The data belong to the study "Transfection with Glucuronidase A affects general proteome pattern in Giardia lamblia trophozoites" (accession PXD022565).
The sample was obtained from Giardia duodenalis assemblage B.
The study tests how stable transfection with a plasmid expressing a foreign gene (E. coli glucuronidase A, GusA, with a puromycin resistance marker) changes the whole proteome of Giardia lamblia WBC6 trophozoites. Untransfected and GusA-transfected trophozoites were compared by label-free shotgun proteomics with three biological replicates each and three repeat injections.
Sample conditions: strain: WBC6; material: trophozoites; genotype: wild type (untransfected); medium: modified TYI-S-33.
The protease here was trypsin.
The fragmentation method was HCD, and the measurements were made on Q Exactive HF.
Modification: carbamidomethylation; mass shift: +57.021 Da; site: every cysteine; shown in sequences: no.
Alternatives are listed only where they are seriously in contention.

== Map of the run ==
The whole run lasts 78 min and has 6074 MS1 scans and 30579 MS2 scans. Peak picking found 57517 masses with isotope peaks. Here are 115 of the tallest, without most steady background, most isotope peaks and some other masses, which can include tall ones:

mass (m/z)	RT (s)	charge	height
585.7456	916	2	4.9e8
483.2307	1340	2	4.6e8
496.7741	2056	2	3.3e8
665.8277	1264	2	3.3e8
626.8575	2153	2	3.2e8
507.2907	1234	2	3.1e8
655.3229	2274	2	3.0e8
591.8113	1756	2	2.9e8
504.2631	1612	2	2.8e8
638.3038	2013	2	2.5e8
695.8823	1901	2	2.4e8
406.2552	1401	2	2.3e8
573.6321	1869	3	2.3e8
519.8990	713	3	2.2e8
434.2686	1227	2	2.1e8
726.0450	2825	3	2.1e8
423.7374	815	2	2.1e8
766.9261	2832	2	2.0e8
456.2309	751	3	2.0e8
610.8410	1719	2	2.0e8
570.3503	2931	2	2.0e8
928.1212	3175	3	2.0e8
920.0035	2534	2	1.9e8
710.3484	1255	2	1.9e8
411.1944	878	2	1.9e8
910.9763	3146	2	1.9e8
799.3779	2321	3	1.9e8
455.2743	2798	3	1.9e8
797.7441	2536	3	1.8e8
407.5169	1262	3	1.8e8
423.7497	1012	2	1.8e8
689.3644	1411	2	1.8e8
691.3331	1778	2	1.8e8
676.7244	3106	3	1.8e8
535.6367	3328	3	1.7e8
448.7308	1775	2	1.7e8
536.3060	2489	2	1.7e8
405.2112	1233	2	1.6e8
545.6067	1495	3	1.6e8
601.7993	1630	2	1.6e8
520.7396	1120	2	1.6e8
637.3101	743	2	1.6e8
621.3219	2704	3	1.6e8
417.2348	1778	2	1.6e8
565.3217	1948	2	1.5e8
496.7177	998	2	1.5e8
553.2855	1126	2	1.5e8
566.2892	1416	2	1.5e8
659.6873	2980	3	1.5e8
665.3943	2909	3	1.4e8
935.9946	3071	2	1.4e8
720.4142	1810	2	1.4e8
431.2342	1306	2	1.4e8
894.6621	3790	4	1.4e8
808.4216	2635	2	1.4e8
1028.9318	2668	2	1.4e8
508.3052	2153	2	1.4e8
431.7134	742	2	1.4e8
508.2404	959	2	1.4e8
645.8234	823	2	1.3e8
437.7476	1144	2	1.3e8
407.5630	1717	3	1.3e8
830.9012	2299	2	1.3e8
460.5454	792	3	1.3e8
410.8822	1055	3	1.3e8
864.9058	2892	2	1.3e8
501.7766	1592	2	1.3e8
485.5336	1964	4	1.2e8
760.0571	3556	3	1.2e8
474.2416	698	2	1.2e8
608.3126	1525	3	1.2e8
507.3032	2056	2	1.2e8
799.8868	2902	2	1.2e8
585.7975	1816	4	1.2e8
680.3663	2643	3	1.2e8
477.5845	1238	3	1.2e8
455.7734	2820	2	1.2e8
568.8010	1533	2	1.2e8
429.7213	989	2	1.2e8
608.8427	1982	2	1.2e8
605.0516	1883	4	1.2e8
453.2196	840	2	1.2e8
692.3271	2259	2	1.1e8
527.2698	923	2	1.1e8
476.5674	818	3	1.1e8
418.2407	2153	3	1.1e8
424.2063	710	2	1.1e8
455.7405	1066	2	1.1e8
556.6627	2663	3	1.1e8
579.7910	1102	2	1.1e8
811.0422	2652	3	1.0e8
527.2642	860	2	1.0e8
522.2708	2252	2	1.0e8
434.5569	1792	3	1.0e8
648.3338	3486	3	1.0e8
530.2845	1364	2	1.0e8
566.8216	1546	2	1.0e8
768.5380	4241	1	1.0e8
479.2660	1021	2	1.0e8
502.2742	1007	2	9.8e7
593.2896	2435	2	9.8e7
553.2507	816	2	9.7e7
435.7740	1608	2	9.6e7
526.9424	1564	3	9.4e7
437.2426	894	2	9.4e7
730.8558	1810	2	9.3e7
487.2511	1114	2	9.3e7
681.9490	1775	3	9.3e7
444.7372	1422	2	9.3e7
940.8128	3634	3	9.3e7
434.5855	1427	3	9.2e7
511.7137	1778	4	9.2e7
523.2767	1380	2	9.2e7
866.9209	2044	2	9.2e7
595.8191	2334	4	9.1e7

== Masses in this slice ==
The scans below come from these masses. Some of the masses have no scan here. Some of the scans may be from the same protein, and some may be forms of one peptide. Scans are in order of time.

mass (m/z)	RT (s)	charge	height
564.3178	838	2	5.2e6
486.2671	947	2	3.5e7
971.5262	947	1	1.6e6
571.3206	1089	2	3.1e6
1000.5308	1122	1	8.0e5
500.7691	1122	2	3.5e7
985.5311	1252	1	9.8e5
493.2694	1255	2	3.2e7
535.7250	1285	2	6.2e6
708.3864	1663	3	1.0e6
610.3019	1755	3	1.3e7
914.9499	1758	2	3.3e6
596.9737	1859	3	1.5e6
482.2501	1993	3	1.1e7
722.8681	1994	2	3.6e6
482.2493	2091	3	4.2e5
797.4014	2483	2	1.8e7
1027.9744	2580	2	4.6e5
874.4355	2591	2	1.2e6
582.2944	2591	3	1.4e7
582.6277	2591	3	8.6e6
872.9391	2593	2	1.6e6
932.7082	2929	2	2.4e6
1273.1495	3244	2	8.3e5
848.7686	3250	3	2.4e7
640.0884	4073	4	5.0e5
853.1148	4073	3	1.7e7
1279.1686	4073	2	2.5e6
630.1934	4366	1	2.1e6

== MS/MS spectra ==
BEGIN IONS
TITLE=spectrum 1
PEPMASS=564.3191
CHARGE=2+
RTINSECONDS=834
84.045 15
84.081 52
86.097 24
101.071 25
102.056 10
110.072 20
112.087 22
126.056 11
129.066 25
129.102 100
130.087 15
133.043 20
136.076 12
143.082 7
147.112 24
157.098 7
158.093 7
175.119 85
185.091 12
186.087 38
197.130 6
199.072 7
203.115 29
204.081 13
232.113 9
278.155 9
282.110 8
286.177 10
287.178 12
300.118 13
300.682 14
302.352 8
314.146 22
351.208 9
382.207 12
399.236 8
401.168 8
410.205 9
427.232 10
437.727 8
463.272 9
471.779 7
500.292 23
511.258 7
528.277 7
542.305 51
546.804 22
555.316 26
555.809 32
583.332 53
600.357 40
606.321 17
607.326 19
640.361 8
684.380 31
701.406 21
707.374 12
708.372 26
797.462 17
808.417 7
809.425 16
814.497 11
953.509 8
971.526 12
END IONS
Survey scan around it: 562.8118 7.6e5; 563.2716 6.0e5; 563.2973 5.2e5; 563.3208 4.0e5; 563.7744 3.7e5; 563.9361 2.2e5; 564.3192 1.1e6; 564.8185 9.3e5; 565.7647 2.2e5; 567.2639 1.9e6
Matched peaks: 84.045 (imm Q-NH3), 86.097 (imm L/I), 101.071 (a2+), 112.087 (imm R-NH3), 129.066 (b2+), 158.093 (a3+), 175.119 (y1+), 186.087 (b3+), 300.682 (y5++), 314.146 (b4+), 351.208 (y6++), 399.236 (y7-NH3++), 410.205 (b5-NH3+), 427.232 (b5+), 463.272 (y8-NH3++), 471.779 (y8++), 500.292 (y9++), 511.258 (b6-NH3+), 528.277 (b6+), 555.316 (precursor-H2O++), 555.809 (precursor-NH3++), 583.332 (y5-NH3+), 600.357 (y5+), 607.326 (b7-H2O+), 684.380 (y6-NH3+), 701.406 (y6+), 797.462 (y7-NH3+), 814.497 (y7+), 953.509 (b10+)
Best match: GAGQLTPATRR (confidence 99%)

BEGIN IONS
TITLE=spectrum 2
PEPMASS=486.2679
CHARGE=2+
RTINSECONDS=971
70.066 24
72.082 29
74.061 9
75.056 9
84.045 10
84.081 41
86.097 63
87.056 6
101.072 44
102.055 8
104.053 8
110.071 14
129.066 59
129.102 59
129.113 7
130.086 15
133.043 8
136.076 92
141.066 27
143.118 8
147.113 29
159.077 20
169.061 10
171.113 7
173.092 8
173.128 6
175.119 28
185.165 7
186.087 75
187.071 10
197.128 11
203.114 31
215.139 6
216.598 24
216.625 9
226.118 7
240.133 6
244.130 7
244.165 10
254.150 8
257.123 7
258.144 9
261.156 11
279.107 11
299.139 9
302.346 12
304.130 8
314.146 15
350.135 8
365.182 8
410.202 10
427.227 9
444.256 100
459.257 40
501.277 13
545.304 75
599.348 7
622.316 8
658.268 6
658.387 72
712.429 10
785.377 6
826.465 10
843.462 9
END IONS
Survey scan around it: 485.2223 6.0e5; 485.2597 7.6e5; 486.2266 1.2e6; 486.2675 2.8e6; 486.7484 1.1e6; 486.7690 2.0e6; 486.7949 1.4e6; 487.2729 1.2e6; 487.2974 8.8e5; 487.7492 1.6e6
Relative to scan 1, the neutral mass is about 156.10 Da lighter. Recurring here: that scan's b2+, b3+, b4+, b5+ and y1+. Moved by the same mass: that scan's y5+ to 444.256 (y4+ here), y6+ to 545.304 (y5+ here), y7+ to 658.387 (y6+ here).
Matched peaks: 70.066 (imm P), 74.061 (imm T), 84.045 (imm Q-NH3), 86.097 (imm L/I), 101.072 (a2+), 129.066 (b2+), 129.113 (imm R), 173.092 (internal-AT), 175.119 (y1+), 186.087 (b3+), 197.128 (internal-LT-H2O), 215.139 (internal-LT), 257.123 (internal-AGQ), 314.146 (b4+), 410.202 (b5-NH3+), 427.227 (b5+), 444.256 (y4+), 545.304 (y5+), 658.387 (y6+), 843.462 (y8+)
Best match: GAGQLTPATR (confidence 99%)

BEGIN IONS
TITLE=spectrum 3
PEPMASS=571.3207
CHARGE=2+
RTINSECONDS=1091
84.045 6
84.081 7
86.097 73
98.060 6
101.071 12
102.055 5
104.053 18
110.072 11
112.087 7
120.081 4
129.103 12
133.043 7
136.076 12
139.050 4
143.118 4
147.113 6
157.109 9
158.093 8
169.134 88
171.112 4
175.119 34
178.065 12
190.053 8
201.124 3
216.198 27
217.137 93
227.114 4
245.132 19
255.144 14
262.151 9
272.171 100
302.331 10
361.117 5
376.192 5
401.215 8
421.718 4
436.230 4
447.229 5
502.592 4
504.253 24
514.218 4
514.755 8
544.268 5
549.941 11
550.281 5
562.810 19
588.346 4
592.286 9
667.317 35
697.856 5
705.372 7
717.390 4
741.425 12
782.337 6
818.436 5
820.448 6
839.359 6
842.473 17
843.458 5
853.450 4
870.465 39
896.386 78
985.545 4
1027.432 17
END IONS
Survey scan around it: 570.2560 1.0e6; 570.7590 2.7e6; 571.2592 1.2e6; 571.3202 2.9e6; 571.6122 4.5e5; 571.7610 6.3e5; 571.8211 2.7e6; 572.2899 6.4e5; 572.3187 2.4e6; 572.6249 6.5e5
Matched peaks: 84.045 (imm E-H2O), 86.097 (imm L/I), 102.055 (imm E), 112.087 (imm R-NH3), 157.109 (y1-H2O+), 158.093 (y1-NH3+), 175.119 (y1+), 255.144 (y2-NH3+), 272.171 (y2+), 401.215 (y3+), 562.810 (precursor-NH3++), 741.425 (b7+), 842.473 (a8+), 870.465 (b8+)
Best match: RGVVISEEPR (confidence 90%)
Probably mixed in: IMGGDYGASNR, charge 2, m/z 570.76; its peaks: 245.132 (b2+), 376.192 (y3+), 447.229 (y4+), 504.253 (y5+), 667.317 (y6+), 782.337 (y7+), 839.359 (y8+), 896.386 (y9+), 1027.432 (y10+)

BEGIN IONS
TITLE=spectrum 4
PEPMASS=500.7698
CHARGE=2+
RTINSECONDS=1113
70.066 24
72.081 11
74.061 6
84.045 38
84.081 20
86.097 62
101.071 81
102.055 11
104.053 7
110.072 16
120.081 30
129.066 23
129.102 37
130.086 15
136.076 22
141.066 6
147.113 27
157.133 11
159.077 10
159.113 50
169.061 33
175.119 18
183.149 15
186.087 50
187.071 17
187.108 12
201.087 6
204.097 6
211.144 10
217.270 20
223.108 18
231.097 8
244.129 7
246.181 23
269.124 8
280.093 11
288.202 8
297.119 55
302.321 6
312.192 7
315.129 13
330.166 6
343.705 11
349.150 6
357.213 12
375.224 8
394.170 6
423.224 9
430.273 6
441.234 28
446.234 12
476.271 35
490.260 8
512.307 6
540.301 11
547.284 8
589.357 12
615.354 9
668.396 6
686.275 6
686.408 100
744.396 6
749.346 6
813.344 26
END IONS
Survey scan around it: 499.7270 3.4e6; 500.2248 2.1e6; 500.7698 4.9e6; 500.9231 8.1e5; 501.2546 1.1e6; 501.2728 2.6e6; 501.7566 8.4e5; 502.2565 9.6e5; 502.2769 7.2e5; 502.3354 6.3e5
Matched peaks: 70.066 (imm P), 72.081 (imm V), 74.061 (imm T), 84.045 (imm E-H2O), 84.081 (imm K-NH3), 86.097 (imm L/I), 101.071 (imm Q), 102.055 (a1+), 129.102 (y1-H2O+), 130.086 (y1-NH3+), 147.113 (y1+), 159.077 (a2+), 169.061 (b2-H2O+), 183.149 (internal-PL-CO), 186.087 (internal-GQ), 187.071 (b2+), 211.144 (internal-PL), 231.097 (internal-TE), 246.181 (y2+), 297.119 (b3-H2O+), 312.192 (internal-PLT), 315.129 (b3+), 330.166 (internal-TEV), 343.705 (y6++), 357.213 (y3-H2O+), 375.224 (y3+), 394.170 (b4-H2O+), 441.234 (internal-PLTE), 476.271 (y4+), 540.301 (internal-PLTEV), 589.357 (y5+), 668.396 (y6-H2O+), 686.408 (y6+)
Best match: EGQPLTEVK (confidence 99%)

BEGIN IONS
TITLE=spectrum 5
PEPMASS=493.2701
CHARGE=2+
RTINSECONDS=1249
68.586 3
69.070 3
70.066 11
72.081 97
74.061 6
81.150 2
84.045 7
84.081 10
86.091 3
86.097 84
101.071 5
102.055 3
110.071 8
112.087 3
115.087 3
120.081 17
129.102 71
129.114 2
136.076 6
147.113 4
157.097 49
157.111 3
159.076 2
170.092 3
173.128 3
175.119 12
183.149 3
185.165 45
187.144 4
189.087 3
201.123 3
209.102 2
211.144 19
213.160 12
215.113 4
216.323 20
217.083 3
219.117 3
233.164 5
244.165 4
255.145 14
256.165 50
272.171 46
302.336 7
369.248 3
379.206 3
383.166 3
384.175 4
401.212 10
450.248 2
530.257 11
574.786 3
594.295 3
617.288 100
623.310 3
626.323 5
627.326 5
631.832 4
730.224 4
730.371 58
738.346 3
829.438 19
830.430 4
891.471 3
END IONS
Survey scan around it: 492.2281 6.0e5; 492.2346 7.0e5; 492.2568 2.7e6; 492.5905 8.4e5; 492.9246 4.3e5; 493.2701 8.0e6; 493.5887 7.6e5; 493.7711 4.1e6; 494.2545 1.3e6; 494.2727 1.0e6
Against scan 3, this peptide measures about 156.10 Da lighter. Recurring here: scan 3's y1+, y2+ and y3+.
Matched peaks: 70.066 (imm P), 72.081 (imm V), 84.045 (imm E-H2O), 86.097 (imm L/I), 102.055 (imm E), 112.087 (imm R-NH3), 129.102 (a2+), 129.114 (imm R), 157.097 (b2+), 173.128 (internal-IS-CO), 175.119 (y1+), 185.165 (internal-VI-CO), 189.087 (internal-SE-CO), 201.123 (internal-IS), 213.160 (internal-VI), 217.083 (internal-SE), 255.145 (y2-NH3+), 256.165 (b3+), 272.171 (y2+), 369.248 (b4+), 401.212 (y3+), 530.257 (y4+), 617.288 (y5+), 730.371 (y6+), 829.438 (y7+)
Best match: GVVISEEPR (confidence 99%)
Probably mixed in: GGTQSRPLSGSAFGR, charge 3, m/z 493.25; its peaks: 379.206 (y3+), 450.248 (y4+), 594.295 (y6+), 891.471 (y9+)

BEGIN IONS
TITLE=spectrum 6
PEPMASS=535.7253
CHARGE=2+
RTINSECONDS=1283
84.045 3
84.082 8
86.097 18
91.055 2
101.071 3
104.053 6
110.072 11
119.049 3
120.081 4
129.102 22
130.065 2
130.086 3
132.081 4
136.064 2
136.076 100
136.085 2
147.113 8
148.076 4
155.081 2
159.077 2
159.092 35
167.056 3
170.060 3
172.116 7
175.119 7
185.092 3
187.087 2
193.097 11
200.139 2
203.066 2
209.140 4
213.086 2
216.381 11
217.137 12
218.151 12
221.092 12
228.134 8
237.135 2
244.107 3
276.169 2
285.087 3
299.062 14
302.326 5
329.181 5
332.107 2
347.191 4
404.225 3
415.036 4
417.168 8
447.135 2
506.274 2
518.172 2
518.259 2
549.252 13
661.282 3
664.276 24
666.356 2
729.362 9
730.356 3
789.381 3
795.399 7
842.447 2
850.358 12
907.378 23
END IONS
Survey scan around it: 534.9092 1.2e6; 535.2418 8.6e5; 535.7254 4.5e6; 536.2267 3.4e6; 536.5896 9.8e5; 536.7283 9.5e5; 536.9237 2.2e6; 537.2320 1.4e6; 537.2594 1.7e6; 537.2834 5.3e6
Matched peaks: 84.045 (imm E-H2O), 84.082 (imm K-NH3), 129.102 (y1-H2O+), 130.086 (y1-NH3+), 136.076 (imm Y), 147.113 (y1+), 159.092 (imm W), 193.097 (a2+), 200.139 (y2-H2O+), 203.066 (internal-DS), 218.151 (y2+), 221.092 (b2+), 244.107 (internal-GW), 329.181 (y3-H2O+), 332.107 (internal-SDE), 347.191 (y3+), 417.168 (y7-NH3++), 447.135 (internal-DSDE), 549.252 (y5+), 664.276 (y6+), 850.358 (y7+), 907.378 (y8+)
Best match: YGWDSDEAK (confidence 99%)

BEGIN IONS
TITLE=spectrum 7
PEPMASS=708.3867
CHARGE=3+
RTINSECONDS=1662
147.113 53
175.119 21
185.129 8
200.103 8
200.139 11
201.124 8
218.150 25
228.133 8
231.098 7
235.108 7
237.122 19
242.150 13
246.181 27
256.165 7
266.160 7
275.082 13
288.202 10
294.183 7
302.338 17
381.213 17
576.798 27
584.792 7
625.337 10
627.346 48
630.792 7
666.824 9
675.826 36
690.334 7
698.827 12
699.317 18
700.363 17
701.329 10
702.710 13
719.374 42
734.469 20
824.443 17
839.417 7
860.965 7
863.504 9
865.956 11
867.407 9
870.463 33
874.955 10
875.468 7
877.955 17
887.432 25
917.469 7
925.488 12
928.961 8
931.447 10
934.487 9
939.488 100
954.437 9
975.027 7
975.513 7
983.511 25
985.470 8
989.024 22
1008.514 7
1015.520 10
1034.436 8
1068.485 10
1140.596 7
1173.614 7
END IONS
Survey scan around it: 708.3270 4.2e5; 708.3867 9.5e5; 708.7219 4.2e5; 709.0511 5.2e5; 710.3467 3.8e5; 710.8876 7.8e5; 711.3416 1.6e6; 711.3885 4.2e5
Matched peaks: 147.113 (y1+), 201.124 (internal-IS), 231.098 (internal-TE), 246.181 (y2+), 256.165 (internal-GVV), 627.346 (y11++), 702.710 (precursor-NH3+++), 719.374 (b13++), 824.443 (b15++), 865.956 (b16-H2O++), 870.463 (b8+), 939.488 (b17++), 975.027 (y18-H2O++), 975.513 (y18-NH3++), 983.511 (y9-NH3+), 989.024 (b18++)
Best match: RGVVISEEPREGQPLTEVK (confidence 90%)
Probably mixed in: M[+15.9949]DHKFDLMYAK, charge 2, m/z 707.83; its peaks: 218.150 (y2+), 381.213 (y3+), 625.337 (y5+), 887.432 (y7+), 1034.436 (b8+)

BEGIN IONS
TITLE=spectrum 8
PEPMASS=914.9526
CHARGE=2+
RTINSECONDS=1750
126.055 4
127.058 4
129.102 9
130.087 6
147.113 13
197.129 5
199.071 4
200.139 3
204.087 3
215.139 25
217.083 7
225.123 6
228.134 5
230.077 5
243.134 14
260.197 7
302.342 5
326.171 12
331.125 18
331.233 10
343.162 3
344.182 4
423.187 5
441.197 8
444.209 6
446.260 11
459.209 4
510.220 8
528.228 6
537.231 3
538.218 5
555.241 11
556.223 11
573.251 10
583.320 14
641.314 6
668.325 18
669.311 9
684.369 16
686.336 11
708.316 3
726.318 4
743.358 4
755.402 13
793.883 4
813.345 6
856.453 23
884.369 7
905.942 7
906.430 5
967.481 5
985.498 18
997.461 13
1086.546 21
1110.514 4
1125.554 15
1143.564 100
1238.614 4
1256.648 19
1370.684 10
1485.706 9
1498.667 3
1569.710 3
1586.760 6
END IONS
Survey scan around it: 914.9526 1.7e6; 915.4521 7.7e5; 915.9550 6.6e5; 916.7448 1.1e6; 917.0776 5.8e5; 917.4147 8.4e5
Matched peaks: 129.102 (y1-H2O+), 130.087 (y1-NH3+), 147.113 (y1+), 199.071 (internal-TD-H2O), 200.139 (internal-NL-CO), 215.139 (a2+), 217.083 (internal-TD), 225.123 (b2-H2O+), 228.134 (internal-NL), 230.077 (internal-DN), 243.134 (b2+), 260.197 (y2+), 326.171 (b3-H2O+), 331.125 (internal-TDN), 331.233 (y3+), 343.162 (internal-DNL), 344.182 (b3+), 441.197 (b4-H2O+), 444.209 (internal-LTDN), 446.260 (y4+), 459.209 (b4+), 555.241 (b5-H2O+), 556.223 (b5-NH3+), 573.251 (b5+), 583.320 (y5+), 668.325 (b6-H2O+), 669.311 (b6-NH3+), 684.369 (y6+), 686.336 (b6+), 743.358 (b7+), 755.402 (y7+), 793.883 (y15++), 856.453 (y8+), 905.942 (precursor-H2O++), 906.430 (precursor-NH3++), 967.481 (y9-H2O+), 985.498 (y9+), 1086.546 (y10+), 1125.554 (y11-H2O+), 1143.564 (y11+), 1256.648 (y12+), 1370.684 (y13+), 1485.706 (y14+), 1498.667 (b14+), 1569.710 (b15+), 1586.760 (y15+)
Best match: ELTDNLGTETATHDALK (confidence 99%)

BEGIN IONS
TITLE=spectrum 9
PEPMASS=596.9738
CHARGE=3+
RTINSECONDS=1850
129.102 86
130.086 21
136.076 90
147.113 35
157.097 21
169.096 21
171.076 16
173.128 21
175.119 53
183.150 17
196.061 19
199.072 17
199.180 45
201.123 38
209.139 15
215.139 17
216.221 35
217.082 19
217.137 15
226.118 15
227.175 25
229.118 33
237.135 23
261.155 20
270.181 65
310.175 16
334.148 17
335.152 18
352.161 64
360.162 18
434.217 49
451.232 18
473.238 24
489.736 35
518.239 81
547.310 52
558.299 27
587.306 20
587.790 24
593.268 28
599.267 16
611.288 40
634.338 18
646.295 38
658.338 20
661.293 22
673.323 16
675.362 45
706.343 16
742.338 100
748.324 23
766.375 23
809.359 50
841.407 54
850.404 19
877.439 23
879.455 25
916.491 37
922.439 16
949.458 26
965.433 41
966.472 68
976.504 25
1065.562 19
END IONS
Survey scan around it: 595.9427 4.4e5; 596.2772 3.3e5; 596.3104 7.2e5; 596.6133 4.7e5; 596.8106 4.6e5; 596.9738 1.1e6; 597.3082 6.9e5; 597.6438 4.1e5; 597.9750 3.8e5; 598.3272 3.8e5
Matched peaks: 175.119 (y1+), 199.072 (b2-H2O+), 217.082 (b2+), 335.152 (y2+), 434.217 (y3+), 547.310 (y4+), 593.268 (b5-H2O+), 611.288 (b5+), 658.338 (y11++), 675.362 (y5+), 706.343 (b6-H2O+), 879.455 (y7+), 949.458 (b9-H2O+), 966.472 (y8+), 1065.562 (y9+)
Best match: ESKEHIVSGFQIVCR (confidence 99%)

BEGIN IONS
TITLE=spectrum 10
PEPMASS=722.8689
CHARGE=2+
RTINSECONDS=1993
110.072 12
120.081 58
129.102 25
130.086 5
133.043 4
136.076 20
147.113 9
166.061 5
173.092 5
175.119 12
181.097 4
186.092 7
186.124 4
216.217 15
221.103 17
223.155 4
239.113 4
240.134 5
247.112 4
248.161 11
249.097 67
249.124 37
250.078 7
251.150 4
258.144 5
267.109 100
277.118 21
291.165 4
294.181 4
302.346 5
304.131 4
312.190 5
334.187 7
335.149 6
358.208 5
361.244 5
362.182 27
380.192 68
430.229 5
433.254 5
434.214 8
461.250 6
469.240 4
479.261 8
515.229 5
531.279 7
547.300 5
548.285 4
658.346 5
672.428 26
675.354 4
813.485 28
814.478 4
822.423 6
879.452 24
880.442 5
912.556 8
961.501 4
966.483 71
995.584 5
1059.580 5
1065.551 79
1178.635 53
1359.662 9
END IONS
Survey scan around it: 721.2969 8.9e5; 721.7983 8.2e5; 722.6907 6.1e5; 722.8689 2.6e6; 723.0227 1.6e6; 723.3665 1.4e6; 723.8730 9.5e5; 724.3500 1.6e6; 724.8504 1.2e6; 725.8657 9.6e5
Against scan 9, this peptide measures about 344.18 Da lighter. The peaks in common include scan 9's y2+, y3+, y4+, y5+, y7+, y8+, y9+ and y11++. Moved by the same mass: that scan's b5+ to 267.109 (b2+ here).
Matched peaks: 110.072 (imm H), 120.081 (imm F), 133.043 (imm C(cam)), 175.119 (y1+), 223.155 (internal-HI-CO), 239.113 (a2+), 249.097 (b2-H2O+), 251.150 (internal-HI), 267.109 (b2+), 335.149 (y2+), 362.182 (b3-H2O+), 380.192 (b3+), 434.214 (y3+), 461.250 (b4-H2O+), 479.261 (b4+), 547.300 (y4+), 548.285 (b5-H2O+), 658.346 (y11++), 675.354 (y5+), 822.423 (y6+), 879.452 (y7+), 966.483 (y8+), 1065.551 (y9+), 1178.635 (y10+)
Best match: EHIVSGFQIVCR (confidence 99%)

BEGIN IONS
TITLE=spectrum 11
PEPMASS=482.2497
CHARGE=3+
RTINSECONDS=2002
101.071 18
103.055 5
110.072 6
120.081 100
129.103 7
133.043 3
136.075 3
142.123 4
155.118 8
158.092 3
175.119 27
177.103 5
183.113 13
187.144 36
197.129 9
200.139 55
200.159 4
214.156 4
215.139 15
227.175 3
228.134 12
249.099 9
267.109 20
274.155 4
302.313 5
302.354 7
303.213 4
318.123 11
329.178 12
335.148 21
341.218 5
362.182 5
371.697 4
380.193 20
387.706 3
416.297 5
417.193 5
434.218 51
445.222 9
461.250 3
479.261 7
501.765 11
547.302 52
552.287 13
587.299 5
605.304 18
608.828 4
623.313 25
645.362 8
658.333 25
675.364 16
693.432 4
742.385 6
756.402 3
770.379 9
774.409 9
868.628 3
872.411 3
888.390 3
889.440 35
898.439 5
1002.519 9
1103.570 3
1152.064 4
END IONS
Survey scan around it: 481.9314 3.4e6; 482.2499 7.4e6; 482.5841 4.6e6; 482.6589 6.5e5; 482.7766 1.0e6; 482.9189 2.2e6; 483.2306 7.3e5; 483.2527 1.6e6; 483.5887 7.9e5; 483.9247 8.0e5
The same neutral mass as scan 10, at another charge and at about the same time. Shared peaks include that scan's b2+, b3+, b4+, y1+, y2+, y3+, y4+ and y5+.
Matched peaks: 101.071 (imm Q), 110.072 (imm H), 120.081 (imm F), 133.043 (imm C(cam)), 158.092 (y1-NH3+), 175.119 (y1+), 249.099 (b2-H2O+), 267.109 (b2+), 274.155 (y4++), 318.123 (y2-NH3+), 335.148 (y2+), 362.182 (b3-H2O+), 380.193 (b3+), 417.193 (y3-NH3+), 434.218 (y3+), 461.250 (b4-H2O+), 479.261 (b4+), 547.302 (y4+), 605.304 (b6-H2O+), 623.313 (b6+), 658.333 (y5-NH3+), 675.364 (y5+), 742.385 (a7+), 770.379 (b7+), 898.439 (b8+)
Best match: EHIVSGFQIVCR (confidence 99%)
Probably mixed in: NLLTLDENDIKR, charge 3, m/z 481.93; its peaks: 228.134 (b2+), 303.213 (y2+), 341.218 (b3+), 416.297 (y3+), 774.409 (y6+), 889.440 (y7+), 1002.519 (y8+), 1103.570 (y9+)

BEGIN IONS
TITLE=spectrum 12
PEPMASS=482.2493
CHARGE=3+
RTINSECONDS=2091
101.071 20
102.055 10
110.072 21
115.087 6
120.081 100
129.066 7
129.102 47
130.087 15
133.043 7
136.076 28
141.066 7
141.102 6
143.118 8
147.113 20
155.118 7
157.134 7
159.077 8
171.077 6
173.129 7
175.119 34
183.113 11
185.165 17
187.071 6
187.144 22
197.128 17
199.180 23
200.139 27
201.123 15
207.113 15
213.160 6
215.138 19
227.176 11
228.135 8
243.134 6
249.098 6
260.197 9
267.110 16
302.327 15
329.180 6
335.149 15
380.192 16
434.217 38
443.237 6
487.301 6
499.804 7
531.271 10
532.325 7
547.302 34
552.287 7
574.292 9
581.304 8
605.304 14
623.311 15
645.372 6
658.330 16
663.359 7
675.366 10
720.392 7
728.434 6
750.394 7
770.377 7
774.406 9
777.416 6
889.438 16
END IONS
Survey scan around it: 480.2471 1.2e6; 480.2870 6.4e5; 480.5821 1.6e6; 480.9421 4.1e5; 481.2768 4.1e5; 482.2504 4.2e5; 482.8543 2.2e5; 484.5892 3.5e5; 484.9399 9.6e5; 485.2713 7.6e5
The same precursor as scan 11. Recurring here: that scan's b3+, b6+, b7+, y1+, y2+, y3+, y4+ and y5+.
Matched peaks: 101.071 (imm Q), 102.055 (a1+), 110.072 (imm H), 120.081 (imm F), 133.043 (imm C(cam)), 175.119 (y1+), 249.098 (b2-H2O+), 267.110 (b2+), 335.149 (y2+), 380.192 (b3+), 434.217 (y3+), 547.302 (y4+), 581.304 (y10-NH3++), 605.304 (b6-H2O+), 623.311 (b6+), 658.330 (y5-NH3+), 675.366 (y5+), 770.377 (b7+)
Best match: EHIVSGFQIVCR (confidence 99%)

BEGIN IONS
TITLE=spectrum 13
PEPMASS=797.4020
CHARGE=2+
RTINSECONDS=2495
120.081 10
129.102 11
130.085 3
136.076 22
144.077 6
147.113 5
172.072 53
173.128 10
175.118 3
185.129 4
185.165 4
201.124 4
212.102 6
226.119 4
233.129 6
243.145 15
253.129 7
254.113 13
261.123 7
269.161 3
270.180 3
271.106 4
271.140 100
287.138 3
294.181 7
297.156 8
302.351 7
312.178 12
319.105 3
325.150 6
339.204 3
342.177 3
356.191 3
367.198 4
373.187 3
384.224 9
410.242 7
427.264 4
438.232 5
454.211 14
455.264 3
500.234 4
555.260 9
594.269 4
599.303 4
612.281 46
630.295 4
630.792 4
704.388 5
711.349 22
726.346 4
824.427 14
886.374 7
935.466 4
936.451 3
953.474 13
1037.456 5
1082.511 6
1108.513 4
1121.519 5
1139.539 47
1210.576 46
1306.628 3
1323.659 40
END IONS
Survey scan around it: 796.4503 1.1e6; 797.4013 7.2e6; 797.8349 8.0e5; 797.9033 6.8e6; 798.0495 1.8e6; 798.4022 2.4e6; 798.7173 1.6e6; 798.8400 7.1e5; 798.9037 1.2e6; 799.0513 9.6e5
Matched peaks: 120.081 (imm F), 129.102 (y1-H2O+), 130.085 (y1-NH3+), 144.077 (a2+), 147.113 (y1+), 172.072 (b2+), 185.129 (internal-LA), 243.145 (a3+), 253.129 (b3-H2O+), 254.113 (b3-NH3+), 270.180 (internal-GVL), 271.140 (b3+), 294.181 (y2+), 319.105 (internal-GTC), 367.198 (b4-NH3+), 384.224 (b4+), 427.264 (a5+), 438.232 (b5-NH3+), 454.211 (y3+), 455.264 (b5+), 555.260 (y4+), 594.269 (y5-H2O+), 612.281 (y5+), 711.349 (y6+), 824.427 (y7+), 935.466 (y8-H2O+), 936.451 (y8-NH3+), 953.474 (y8+), 1082.511 (y9+), 1121.519 (y10-H2O+), 1139.539 (y10+), 1210.576 (y11+), 1306.628 (y12-NH3+), 1323.659 (y12+)
Best match: NGVLAGEELVGTCFK (confidence 99%)

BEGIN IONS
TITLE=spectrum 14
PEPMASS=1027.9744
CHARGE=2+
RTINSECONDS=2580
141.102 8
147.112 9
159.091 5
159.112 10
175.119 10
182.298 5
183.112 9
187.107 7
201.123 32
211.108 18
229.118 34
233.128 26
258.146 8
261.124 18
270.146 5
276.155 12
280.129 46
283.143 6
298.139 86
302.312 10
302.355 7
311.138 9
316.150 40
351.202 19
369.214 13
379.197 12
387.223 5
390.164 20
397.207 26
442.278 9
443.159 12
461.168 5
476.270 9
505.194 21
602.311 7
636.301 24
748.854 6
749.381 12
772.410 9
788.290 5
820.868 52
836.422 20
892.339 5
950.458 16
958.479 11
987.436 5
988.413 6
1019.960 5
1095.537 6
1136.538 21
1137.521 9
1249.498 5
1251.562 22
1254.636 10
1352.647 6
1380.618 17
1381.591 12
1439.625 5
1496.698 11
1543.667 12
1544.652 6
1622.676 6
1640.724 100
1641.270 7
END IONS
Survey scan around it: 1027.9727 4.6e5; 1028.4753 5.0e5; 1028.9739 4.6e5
Matched peaks: 147.112 (y1+), 159.091 (imm W), 159.112 (internal-VS-CO), 187.107 (internal-VS), 201.123 (a2+), 211.108 (b2-H2O+), 229.118 (b2+), 233.128 (internal-PY-CO), 258.146 (y2-H2O+), 261.124 (internal-PY), 276.155 (y2+), 298.139 (b3-H2O+), 316.150 (b3+), 390.164 (internal-PYE), 397.207 (b4-H2O+), 476.270 (y4+), 505.194 (internal-PYED), 636.301 (y5+), 749.381 (y6+), 820.868 (y13++), 836.422 (y7+), 950.458 (y8+), 1136.538 (y9+), 1251.562 (y10+), 1380.618 (y11+), 1543.667 (y12+), 1640.724 (y13+)
Best match: EVSVPYEDWNSICTVEK (confidence 99%)

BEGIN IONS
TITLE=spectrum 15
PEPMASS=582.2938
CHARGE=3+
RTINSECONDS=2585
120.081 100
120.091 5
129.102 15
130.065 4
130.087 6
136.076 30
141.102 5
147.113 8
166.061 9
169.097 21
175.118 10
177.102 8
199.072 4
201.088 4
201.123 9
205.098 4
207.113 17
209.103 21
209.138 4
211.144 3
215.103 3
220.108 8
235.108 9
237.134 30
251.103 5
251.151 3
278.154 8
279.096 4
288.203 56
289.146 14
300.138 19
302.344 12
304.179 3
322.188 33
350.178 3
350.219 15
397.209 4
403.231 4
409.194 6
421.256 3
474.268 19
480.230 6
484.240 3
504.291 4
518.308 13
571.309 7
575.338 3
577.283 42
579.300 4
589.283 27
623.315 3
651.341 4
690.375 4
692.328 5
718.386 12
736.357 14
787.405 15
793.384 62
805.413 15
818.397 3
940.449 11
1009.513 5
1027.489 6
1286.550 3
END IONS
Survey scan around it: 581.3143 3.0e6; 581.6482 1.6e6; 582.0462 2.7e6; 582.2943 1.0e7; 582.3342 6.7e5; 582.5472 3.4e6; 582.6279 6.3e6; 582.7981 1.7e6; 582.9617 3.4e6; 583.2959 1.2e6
Matched peaks: 120.081 (imm F), 175.118 (y1+), 177.102 (internal-FG-CO), 201.088 (internal-AE), 205.098 (internal-FG), 207.113 (internal-SF-CO), 209.103 (b2+), 211.144 (internal-LP), 235.108 (internal-SF), 251.151 (internal-HL), 288.203 (y2+), 304.179 (b3-H2O+), 322.188 (b3+), 397.209 (internal-PVAE), 403.231 (y3+), 474.268 (y4+), 484.240 (internal-PVAES), 518.308 (b5+), 589.283 (y5+), 718.386 (b7+), 736.357 (y6+), 787.405 (b8-H2O+), 793.384 (y7+), 805.413 (b8+), 940.449 (y8+), 1009.513 (b10+), 1027.489 (y9+)
Best match: AHLPVAESFGFDADLR (confidence 99%)

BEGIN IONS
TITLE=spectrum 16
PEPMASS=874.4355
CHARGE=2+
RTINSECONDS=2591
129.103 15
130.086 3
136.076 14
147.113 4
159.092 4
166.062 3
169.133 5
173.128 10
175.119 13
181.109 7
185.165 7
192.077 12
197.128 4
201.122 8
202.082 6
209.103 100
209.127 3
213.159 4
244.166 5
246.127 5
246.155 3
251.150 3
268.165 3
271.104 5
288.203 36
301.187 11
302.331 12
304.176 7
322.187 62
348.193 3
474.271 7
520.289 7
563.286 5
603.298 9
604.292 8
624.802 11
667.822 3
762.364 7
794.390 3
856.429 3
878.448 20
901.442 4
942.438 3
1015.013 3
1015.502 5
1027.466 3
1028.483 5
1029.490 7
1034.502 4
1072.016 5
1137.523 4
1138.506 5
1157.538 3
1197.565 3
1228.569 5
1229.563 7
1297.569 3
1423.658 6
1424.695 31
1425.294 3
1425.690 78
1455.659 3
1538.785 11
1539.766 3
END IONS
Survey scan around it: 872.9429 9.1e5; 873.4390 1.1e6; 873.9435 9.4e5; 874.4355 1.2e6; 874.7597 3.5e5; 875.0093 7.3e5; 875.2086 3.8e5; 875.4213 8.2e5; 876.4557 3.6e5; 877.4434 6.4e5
Matched peaks: 175.119 (y1+), 181.109 (a2+), 209.103 (b2+), 268.165 (internal-PVA), 288.203 (y2+), 304.176 (b3-H2O+), 322.187 (b3+), 474.271 (y4+), 1138.506 (y10-H2O+)
Best match: AHLPVAESFGFDADLR isolated at M+3 (confidence 60%)

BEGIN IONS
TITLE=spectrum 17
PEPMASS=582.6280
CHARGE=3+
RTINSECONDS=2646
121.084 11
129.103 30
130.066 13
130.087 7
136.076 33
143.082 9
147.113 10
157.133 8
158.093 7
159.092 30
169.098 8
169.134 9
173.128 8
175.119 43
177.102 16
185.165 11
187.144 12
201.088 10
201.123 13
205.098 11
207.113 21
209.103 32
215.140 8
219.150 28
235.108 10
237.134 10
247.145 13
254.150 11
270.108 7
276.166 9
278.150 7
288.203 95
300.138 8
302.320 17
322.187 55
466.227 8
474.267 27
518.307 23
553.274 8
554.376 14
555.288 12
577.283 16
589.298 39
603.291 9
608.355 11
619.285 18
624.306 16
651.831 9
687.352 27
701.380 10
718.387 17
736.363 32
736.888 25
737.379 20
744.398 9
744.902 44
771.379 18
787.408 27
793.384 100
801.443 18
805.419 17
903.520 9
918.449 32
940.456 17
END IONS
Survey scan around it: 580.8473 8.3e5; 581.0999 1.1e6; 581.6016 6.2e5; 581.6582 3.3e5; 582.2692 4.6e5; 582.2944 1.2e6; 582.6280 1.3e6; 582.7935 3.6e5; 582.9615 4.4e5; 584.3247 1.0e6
Matched peaks: 158.093 (y1-NH3+), 175.119 (y1+), 177.102 (internal-FG-CO), 201.088 (internal-AE), 205.098 (internal-FG), 207.113 (internal-SF-CO), 209.103 (b2+), 235.108 (internal-SF), 288.203 (y2+), 322.187 (b3+), 474.267 (y4+), 518.307 (b5+), 589.298 (y5+), 718.387 (b7+), 736.363 (y6+), 787.408 (b8-H2O+), 793.384 (y7+), 805.419 (b8+), 940.456 (y8+)
Best match: AHLPVAESFGFDADLR isolated at M+1 (confidence 99%)

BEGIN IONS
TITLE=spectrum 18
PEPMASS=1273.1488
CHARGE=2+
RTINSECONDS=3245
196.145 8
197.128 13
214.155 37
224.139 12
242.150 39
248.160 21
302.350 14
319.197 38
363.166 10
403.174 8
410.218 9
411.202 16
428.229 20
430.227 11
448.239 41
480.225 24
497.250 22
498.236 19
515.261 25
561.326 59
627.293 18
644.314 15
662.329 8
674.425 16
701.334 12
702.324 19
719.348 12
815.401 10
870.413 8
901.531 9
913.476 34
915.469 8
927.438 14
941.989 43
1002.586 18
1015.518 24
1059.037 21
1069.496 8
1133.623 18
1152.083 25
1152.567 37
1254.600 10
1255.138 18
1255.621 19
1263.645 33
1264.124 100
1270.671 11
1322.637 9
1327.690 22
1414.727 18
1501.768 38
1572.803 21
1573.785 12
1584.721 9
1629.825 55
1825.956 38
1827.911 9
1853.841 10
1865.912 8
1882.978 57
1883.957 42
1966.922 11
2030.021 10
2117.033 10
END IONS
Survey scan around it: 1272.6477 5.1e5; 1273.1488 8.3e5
Matched peaks: 197.128 (internal-PV), 214.155 (a2+), 224.139 (b2-H2O+), 242.150 (b2+), 248.160 (y2+), 319.197 (y3+), 410.218 (b3-H2O+), 411.202 (b3-NH3+), 428.229 (b3+), 430.227 (y4-H2O+), 448.239 (y4+), 497.250 (b4-H2O+), 498.236 (b4-NH3+), 515.261 (b4+), 561.326 (y5+), 644.314 (b5-H2O+), 662.329 (b5+), 701.334 (b6-H2O+), 702.324 (b6-NH3+), 719.348 (b6+), 870.413 (b17-H2O++), 901.531 (y8+), 913.476 (y18++), 915.469 (b8+), 927.438 (b18-NH3++), 941.989 (y19++), 1002.586 (y9+), 1015.518 (y20++), 1059.037 (y21++), 1133.623 (y10+), 1152.083 (y22++), 1263.645 (precursor-H2O++), 1264.124 (precursor-NH3++), 1270.671 (y11+), 1327.690 (y12+), 1414.727 (y13+), 1501.768 (y14+), 1572.803 (y15+), 1629.825 (y16+), 1825.956 (y18+), 1853.841 (b18-NH3+), 1865.912 (y19-NH3+), 1882.978 (y19+), 1966.922 (b19-NH3+), 2030.021 (y20+)
Best match: QIWSFGPVGASSGHMTNLILEATK isolated at M+1 (confidence 99%)

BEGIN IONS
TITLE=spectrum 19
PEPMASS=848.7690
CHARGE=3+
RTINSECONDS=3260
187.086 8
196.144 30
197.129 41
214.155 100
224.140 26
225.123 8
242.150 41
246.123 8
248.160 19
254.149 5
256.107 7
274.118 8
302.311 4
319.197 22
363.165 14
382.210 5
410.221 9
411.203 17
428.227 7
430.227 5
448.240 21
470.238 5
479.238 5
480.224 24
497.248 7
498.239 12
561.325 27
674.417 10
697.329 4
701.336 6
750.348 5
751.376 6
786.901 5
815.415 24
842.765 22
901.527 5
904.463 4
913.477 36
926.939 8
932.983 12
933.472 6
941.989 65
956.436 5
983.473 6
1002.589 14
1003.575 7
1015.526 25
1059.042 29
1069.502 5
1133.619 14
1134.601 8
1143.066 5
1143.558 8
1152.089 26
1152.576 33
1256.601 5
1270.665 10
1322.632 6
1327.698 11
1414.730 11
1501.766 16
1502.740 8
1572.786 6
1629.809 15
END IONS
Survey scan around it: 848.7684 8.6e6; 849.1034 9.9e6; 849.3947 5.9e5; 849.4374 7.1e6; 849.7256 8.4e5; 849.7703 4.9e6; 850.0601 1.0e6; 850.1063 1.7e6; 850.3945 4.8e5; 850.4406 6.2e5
Matched peaks: 197.129 (internal-PV), 214.155 (a2+), 224.140 (b2-H2O+), 225.123 (b2-NH3+), 242.150 (b2+), 246.123 (internal-WS-CO), 248.160 (y2+), 254.149 (internal-GPV), 256.107 (internal-WS-H2O), 274.118 (internal-WS), 319.197 (y3+), 410.221 (b3-H2O+), 411.203 (b3-NH3+), 428.227 (b3+), 430.227 (y4-H2O+), 448.240 (y4+), 497.248 (b4-H2O+), 498.239 (b4-NH3+), 561.325 (y5+), 674.417 (y6+), 697.329 (b14-H2O++), 701.336 (b6-H2O+), 751.376 (y14++), 786.901 (y15++), 815.415 (y16++), 842.765 (precursor-H2O+++), 901.527 (y8+), 904.463 (y18-H2O++), 913.477 (y18++), 926.939 (b18-H2O++), 932.983 (y19-H2O++), 933.472 (y19-NH3++), 941.989 (y19++), 983.473 (b19-H2O++), 1002.589 (y9+), 1015.526 (y20++), 1059.042 (y21++), 1133.619 (y10+), 1143.066 (y22-H2O++), 1143.558 (y22-NH3++), 1152.089 (y22++), 1256.601 (b13-H2O+), 1270.665 (y11+), 1327.698 (y12+), 1414.730 (y13+), 1501.766 (y14+), 1572.786 (y15+), 1629.809 (y16+)
Best match: QIWSFGPVGASSGHMTNLILEATK (confidence 99%)

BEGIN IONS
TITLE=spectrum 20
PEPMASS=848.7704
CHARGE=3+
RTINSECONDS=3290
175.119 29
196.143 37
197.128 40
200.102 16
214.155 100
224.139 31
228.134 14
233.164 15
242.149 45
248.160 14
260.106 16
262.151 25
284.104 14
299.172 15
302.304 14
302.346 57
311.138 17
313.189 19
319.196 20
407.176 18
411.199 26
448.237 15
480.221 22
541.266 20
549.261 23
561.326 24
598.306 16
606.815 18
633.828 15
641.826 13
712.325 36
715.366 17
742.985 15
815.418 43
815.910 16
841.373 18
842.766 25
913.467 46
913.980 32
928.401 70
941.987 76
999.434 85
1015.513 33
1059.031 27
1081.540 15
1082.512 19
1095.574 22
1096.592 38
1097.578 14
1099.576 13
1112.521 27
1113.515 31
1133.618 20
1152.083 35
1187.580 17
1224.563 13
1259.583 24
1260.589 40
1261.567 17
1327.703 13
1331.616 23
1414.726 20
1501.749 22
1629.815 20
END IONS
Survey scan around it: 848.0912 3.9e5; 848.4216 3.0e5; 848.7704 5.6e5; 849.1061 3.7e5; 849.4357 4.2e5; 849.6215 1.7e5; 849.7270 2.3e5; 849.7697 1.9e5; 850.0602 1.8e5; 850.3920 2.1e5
The same precursor as scan 19 and at about the same time. Recurring here: scan 19's y14+, y16+, y16++, y18++, y19++, y20++, y21++ and y22++.
Matched peaks: 214.155 (a2+), 224.139 (b2-H2O+), 228.134 (internal-VGA), 242.149 (b2+), 248.160 (y2+), 319.196 (y3+), 411.199 (b3-NH3+), 448.237 (y4+), 561.326 (y5+), 815.418 (y16++), 842.766 (precursor-H2O+++), 913.467 (y18++), 941.987 (y19++), 1015.513 (y20++), 1059.031 (y21++), 1113.515 (b11-NH3+), 1133.618 (y10+), 1152.083 (y22++), 1327.703 (y12+), 1414.726 (y13+), 1501.749 (y14+), 1629.815 (y16+)
Best match: QIWSFGPVGASSGHMTNLILEATK (confidence 99%)

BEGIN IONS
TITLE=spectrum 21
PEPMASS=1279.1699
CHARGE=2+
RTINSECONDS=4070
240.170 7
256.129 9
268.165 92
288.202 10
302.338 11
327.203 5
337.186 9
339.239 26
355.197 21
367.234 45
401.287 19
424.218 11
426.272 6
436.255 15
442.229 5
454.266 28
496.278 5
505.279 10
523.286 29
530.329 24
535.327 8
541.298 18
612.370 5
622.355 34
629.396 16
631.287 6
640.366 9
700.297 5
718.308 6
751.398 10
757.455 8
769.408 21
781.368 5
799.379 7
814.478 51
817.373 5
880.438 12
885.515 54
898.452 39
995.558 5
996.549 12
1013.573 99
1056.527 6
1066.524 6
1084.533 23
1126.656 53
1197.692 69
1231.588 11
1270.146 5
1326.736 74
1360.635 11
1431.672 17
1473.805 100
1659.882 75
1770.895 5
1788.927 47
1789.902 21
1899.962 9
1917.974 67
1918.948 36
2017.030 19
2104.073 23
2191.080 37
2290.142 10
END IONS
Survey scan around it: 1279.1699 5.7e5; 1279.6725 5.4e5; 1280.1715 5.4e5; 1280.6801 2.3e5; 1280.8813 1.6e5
Matched peaks: 240.170 (a3+), 268.165 (b3+), 288.202 (y2+), 339.239 (a4+), 367.234 (b4+), 401.287 (y3+), 426.272 (a5+), 436.255 (b5-H2O+), 442.229 (internal-EAIQ), 454.266 (b5+), 523.286 (b6-H2O+), 530.329 (y4+), 541.298 (b6+), 612.370 (y5-NH3+), 622.355 (b7-H2O+), 629.396 (y5+), 640.366 (b7+), 751.398 (b8-H2O+), 757.455 (y6+), 769.408 (b8+), 814.478 (y7+), 880.438 (b9-H2O+), 885.515 (y8+), 898.452 (b9+), 995.558 (y9-H2O+), 996.549 (y9-NH3+), 1013.573 (y9+), 1066.524 (b10-H2O+), 1084.533 (b10+), 1126.656 (y10+), 1197.692 (y11+), 1231.588 (b11+), 1326.736 (y12+), 1360.635 (b12+), 1431.672 (b13+), 1473.805 (y13+), 1659.882 (y14+), 1788.927 (y15+), 1899.962 (y16-H2O+), 1917.974 (y16+), 2017.030 (y17+), 2104.073 (y18+)
Best match: PAVVSSVEEWFEAIQAGQVELIR (confidence 99%)

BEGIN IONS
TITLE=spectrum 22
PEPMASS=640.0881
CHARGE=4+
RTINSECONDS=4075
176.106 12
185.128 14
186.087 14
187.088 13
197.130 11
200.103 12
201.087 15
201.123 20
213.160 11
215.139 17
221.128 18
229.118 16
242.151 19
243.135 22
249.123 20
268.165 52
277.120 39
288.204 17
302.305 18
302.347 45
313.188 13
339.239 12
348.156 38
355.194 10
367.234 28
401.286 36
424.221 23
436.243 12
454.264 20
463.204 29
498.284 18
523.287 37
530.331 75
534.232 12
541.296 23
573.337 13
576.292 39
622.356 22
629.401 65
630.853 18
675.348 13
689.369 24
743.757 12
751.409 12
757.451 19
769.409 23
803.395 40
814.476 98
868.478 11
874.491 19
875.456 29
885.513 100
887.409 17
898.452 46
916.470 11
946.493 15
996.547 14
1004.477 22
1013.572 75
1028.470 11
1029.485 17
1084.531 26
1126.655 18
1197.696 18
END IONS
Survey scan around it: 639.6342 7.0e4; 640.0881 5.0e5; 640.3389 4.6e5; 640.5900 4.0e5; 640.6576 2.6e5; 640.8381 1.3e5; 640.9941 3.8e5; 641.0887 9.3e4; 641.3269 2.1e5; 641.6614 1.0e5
The same neutral mass as scan 21, at another charge and at about the same time. The peaks in common include that scan's y4+, y5+, y6+, y7+, y8+, y9+, y10+ and y11+.
Matched peaks: 185.128 (internal-AI), 186.087 (internal-GQ), 200.103 (internal-QA), 201.087 (internal-EA), 201.123 (internal-VE-CO), 215.139 (internal-EL-CO), 229.118 (internal-VE), 242.151 (internal-IQ), 243.135 (internal-EL), 249.123 (internal-FE-CO), 268.165 (b3+), 277.120 (internal-FE), 288.204 (y2+), 313.188 (internal-AIQ), 339.239 (a4+), 348.156 (internal-FEA), 367.234 (b4+), 401.286 (y3+), 454.264 (b5+), 498.284 (y9-H2O++), 523.287 (b6-H2O+), 530.331 (y4+), 534.232 (internal-WFEA), 541.296 (b6+), 622.356 (b7-H2O+), 629.401 (y5+), 757.451 (y6+), 769.409 (b8+), 814.476 (y7+), 868.478 (y8-NH3+), 885.513 (y8+), 898.452 (b9+), 996.547 (y9-NH3+), 1013.572 (y9+), 1084.531 (b10+), 1126.655 (y10+), 1197.696 (y11+)
Best match: PAVVSSVEEWFEAIQAGQVELIR (confidence 99%)

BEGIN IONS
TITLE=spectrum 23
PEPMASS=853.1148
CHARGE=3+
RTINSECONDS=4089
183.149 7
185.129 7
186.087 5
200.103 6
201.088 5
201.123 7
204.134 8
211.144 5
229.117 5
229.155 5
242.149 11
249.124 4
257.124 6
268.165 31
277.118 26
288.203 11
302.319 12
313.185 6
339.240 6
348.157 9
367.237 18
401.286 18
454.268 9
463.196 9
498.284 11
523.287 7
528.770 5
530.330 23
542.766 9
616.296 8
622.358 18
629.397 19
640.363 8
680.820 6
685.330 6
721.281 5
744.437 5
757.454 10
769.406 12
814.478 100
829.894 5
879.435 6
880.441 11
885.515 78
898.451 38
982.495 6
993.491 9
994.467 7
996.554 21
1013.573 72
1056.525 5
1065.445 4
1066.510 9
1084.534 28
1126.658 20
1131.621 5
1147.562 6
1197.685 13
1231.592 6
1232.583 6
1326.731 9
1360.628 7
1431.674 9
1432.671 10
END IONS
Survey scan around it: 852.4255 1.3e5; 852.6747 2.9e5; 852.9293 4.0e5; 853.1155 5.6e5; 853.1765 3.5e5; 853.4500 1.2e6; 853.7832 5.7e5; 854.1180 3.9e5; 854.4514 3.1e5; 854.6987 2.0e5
Same neutral mass as scan 22, in a different charge state and at about the same time. Shared peaks include scan 22's y4+, y5+, y6+, y7+, y8+, y9+, y10+ and y11+.
Matched peaks: 185.129 (internal-AI), 186.087 (internal-GQ), 200.103 (internal-QA), 201.088 (internal-EA), 201.123 (internal-VE-CO), 229.117 (internal-VE), 242.149 (internal-IQ), 249.124 (internal-FE-CO), 257.124 (internal-QAG), 268.165 (b3+), 277.118 (internal-FE), 288.203 (y2+), 313.185 (internal-AIQ), 339.240 (a4+), 348.157 (internal-FEA), 367.237 (b4+), 401.286 (y3+), 454.268 (b5+), 463.196 (internal-EWF), 498.284 (y9-H2O++), 523.287 (b6-H2O+), 530.330 (y4+), 622.358 (b7-H2O+), 629.397 (y5+), 640.363 (b7+), 757.454 (y6+), 769.406 (b8+), 814.478 (y7+), 880.441 (b9-H2O+), 885.515 (y8+), 898.451 (b9+), 996.554 (y9-NH3+), 1013.573 (y9+), 1066.510 (b10-H2O+), 1084.534 (b10+), 1126.658 (y10+), 1197.685 (y11+), 1231.592 (b11+), 1326.731 (y12+), 1360.628 (b12+), 1431.674 (b13+), 1432.671 (b13+ 13C)
Best match: PAVVSSVEEWFEAIQAGQVELIR (confidence 99%)

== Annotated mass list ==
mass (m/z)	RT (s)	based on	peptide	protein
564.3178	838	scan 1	GAGQLTPATRR	Protein Translation Elongation factor 2 (EF-2) (A0A132NX19)
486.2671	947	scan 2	GAGQLTPATR	Protein Translation Elongation factor 2 (EF-2) (A0A132NX19)
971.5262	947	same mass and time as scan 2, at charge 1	GAGQLTPATR	Protein Translation Elongation factor 2 (EF-2) (A0A132NX19)
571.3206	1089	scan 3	RGVVISEEPR	Protein Translation Elongation factor 2 (EF-2) (A0A132NX19)
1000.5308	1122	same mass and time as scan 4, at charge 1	EGQPLTEVK	Protein Translation Elongation factor 2 (EF-2) (A0A132NX19)
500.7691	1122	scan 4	EGQPLTEVK	Protein Translation Elongation factor 2 (EF-2) (A0A132NX19)
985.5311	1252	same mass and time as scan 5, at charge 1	GVVISEEPR	Protein Translation Elongation factor 2 (EF-2) (A0A132NX19)
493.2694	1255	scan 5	GVVISEEPR	Protein Translation Elongation factor 2 (EF-2) (A0A132NX19)
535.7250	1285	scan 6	YGWDSDEAK	Protein Translation Elongation factor 2 (EF-2) (A0A132NX19)
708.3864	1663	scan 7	RGVVISEEPREGQPLTEVK	Protein Translation Elongation factor 2 (EF-2) (A0A132NX19)
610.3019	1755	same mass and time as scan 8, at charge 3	ELTDNLGTETATHDALK	-
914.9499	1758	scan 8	ELTDNLGTETATHDALK	-
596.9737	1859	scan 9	ESKEHIVSGFQIVCR	Protein Translation Elongation factor 2 (EF-2) (A0A132NX19)
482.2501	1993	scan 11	EHIVSGFQIVCR	Protein Translation Elongation factor 2 (EF-2) (A0A132NX19)
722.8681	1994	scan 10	EHIVSGFQIVCR	Protein Translation Elongation factor 2 (EF-2) (A0A132NX19)
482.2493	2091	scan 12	EHIVSGFQIVCR	Protein Translation Elongation factor 2 (EF-2) (A0A132NX19)
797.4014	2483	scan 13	NGVLAGEELVGTCFK	Protein Translation Elongation factor 2 (EF-2) (A0A132NX19)
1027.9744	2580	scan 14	EVSVPYEDWNSICTVEK	-
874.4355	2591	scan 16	AHLPVAESFGFDADLR isolated at M+3 (uncertain)	Protein Translation Elongation factor 2 (EF-2) (A0A132NX19), if the peptide is right
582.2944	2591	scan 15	AHLPVAESFGFDADLR	Protein Translation Elongation factor 2 (EF-2) (A0A132NX19)
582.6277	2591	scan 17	AHLPVAESFGFDADLR isolated at M+1	Protein Translation Elongation factor 2 (EF-2) (A0A132NX19)
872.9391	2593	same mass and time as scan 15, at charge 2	AHLPVAESFGFDADLR	Protein Translation Elongation factor 2 (EF-2) (A0A132NX19)
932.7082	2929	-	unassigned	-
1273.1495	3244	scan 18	QIWSFGPVGASSGHMTNLILEATK isolated at M+1	Protein Translation Elongation factor 2 (EF-2) (A0A132NX19)
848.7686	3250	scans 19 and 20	QIWSFGPVGASSGHMTNLILEATK	Protein Translation Elongation factor 2 (EF-2) (A0A132NX19)
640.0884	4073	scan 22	PAVVSSVEEWFEAIQAGQVELIR	-
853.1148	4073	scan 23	PAVVSSVEEWFEAIQAGQVELIR	-
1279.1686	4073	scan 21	PAVVSSVEEWFEAIQAGQVELIR	-
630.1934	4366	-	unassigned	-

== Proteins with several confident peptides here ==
- Scans 1, 2, 3, 4, 5, 6, 7, 9, 10, 11, 12, 13, 15, 17, 18, 19 and 20: 12 peptides of Protein Translation Elongation factor 2 (EF-2) (QR46_1356, A0A132NX19). These scans cover residues 675-707, 714-743, 757-767 and 807-841 of its 898 residues. Scan 16 may belong here too.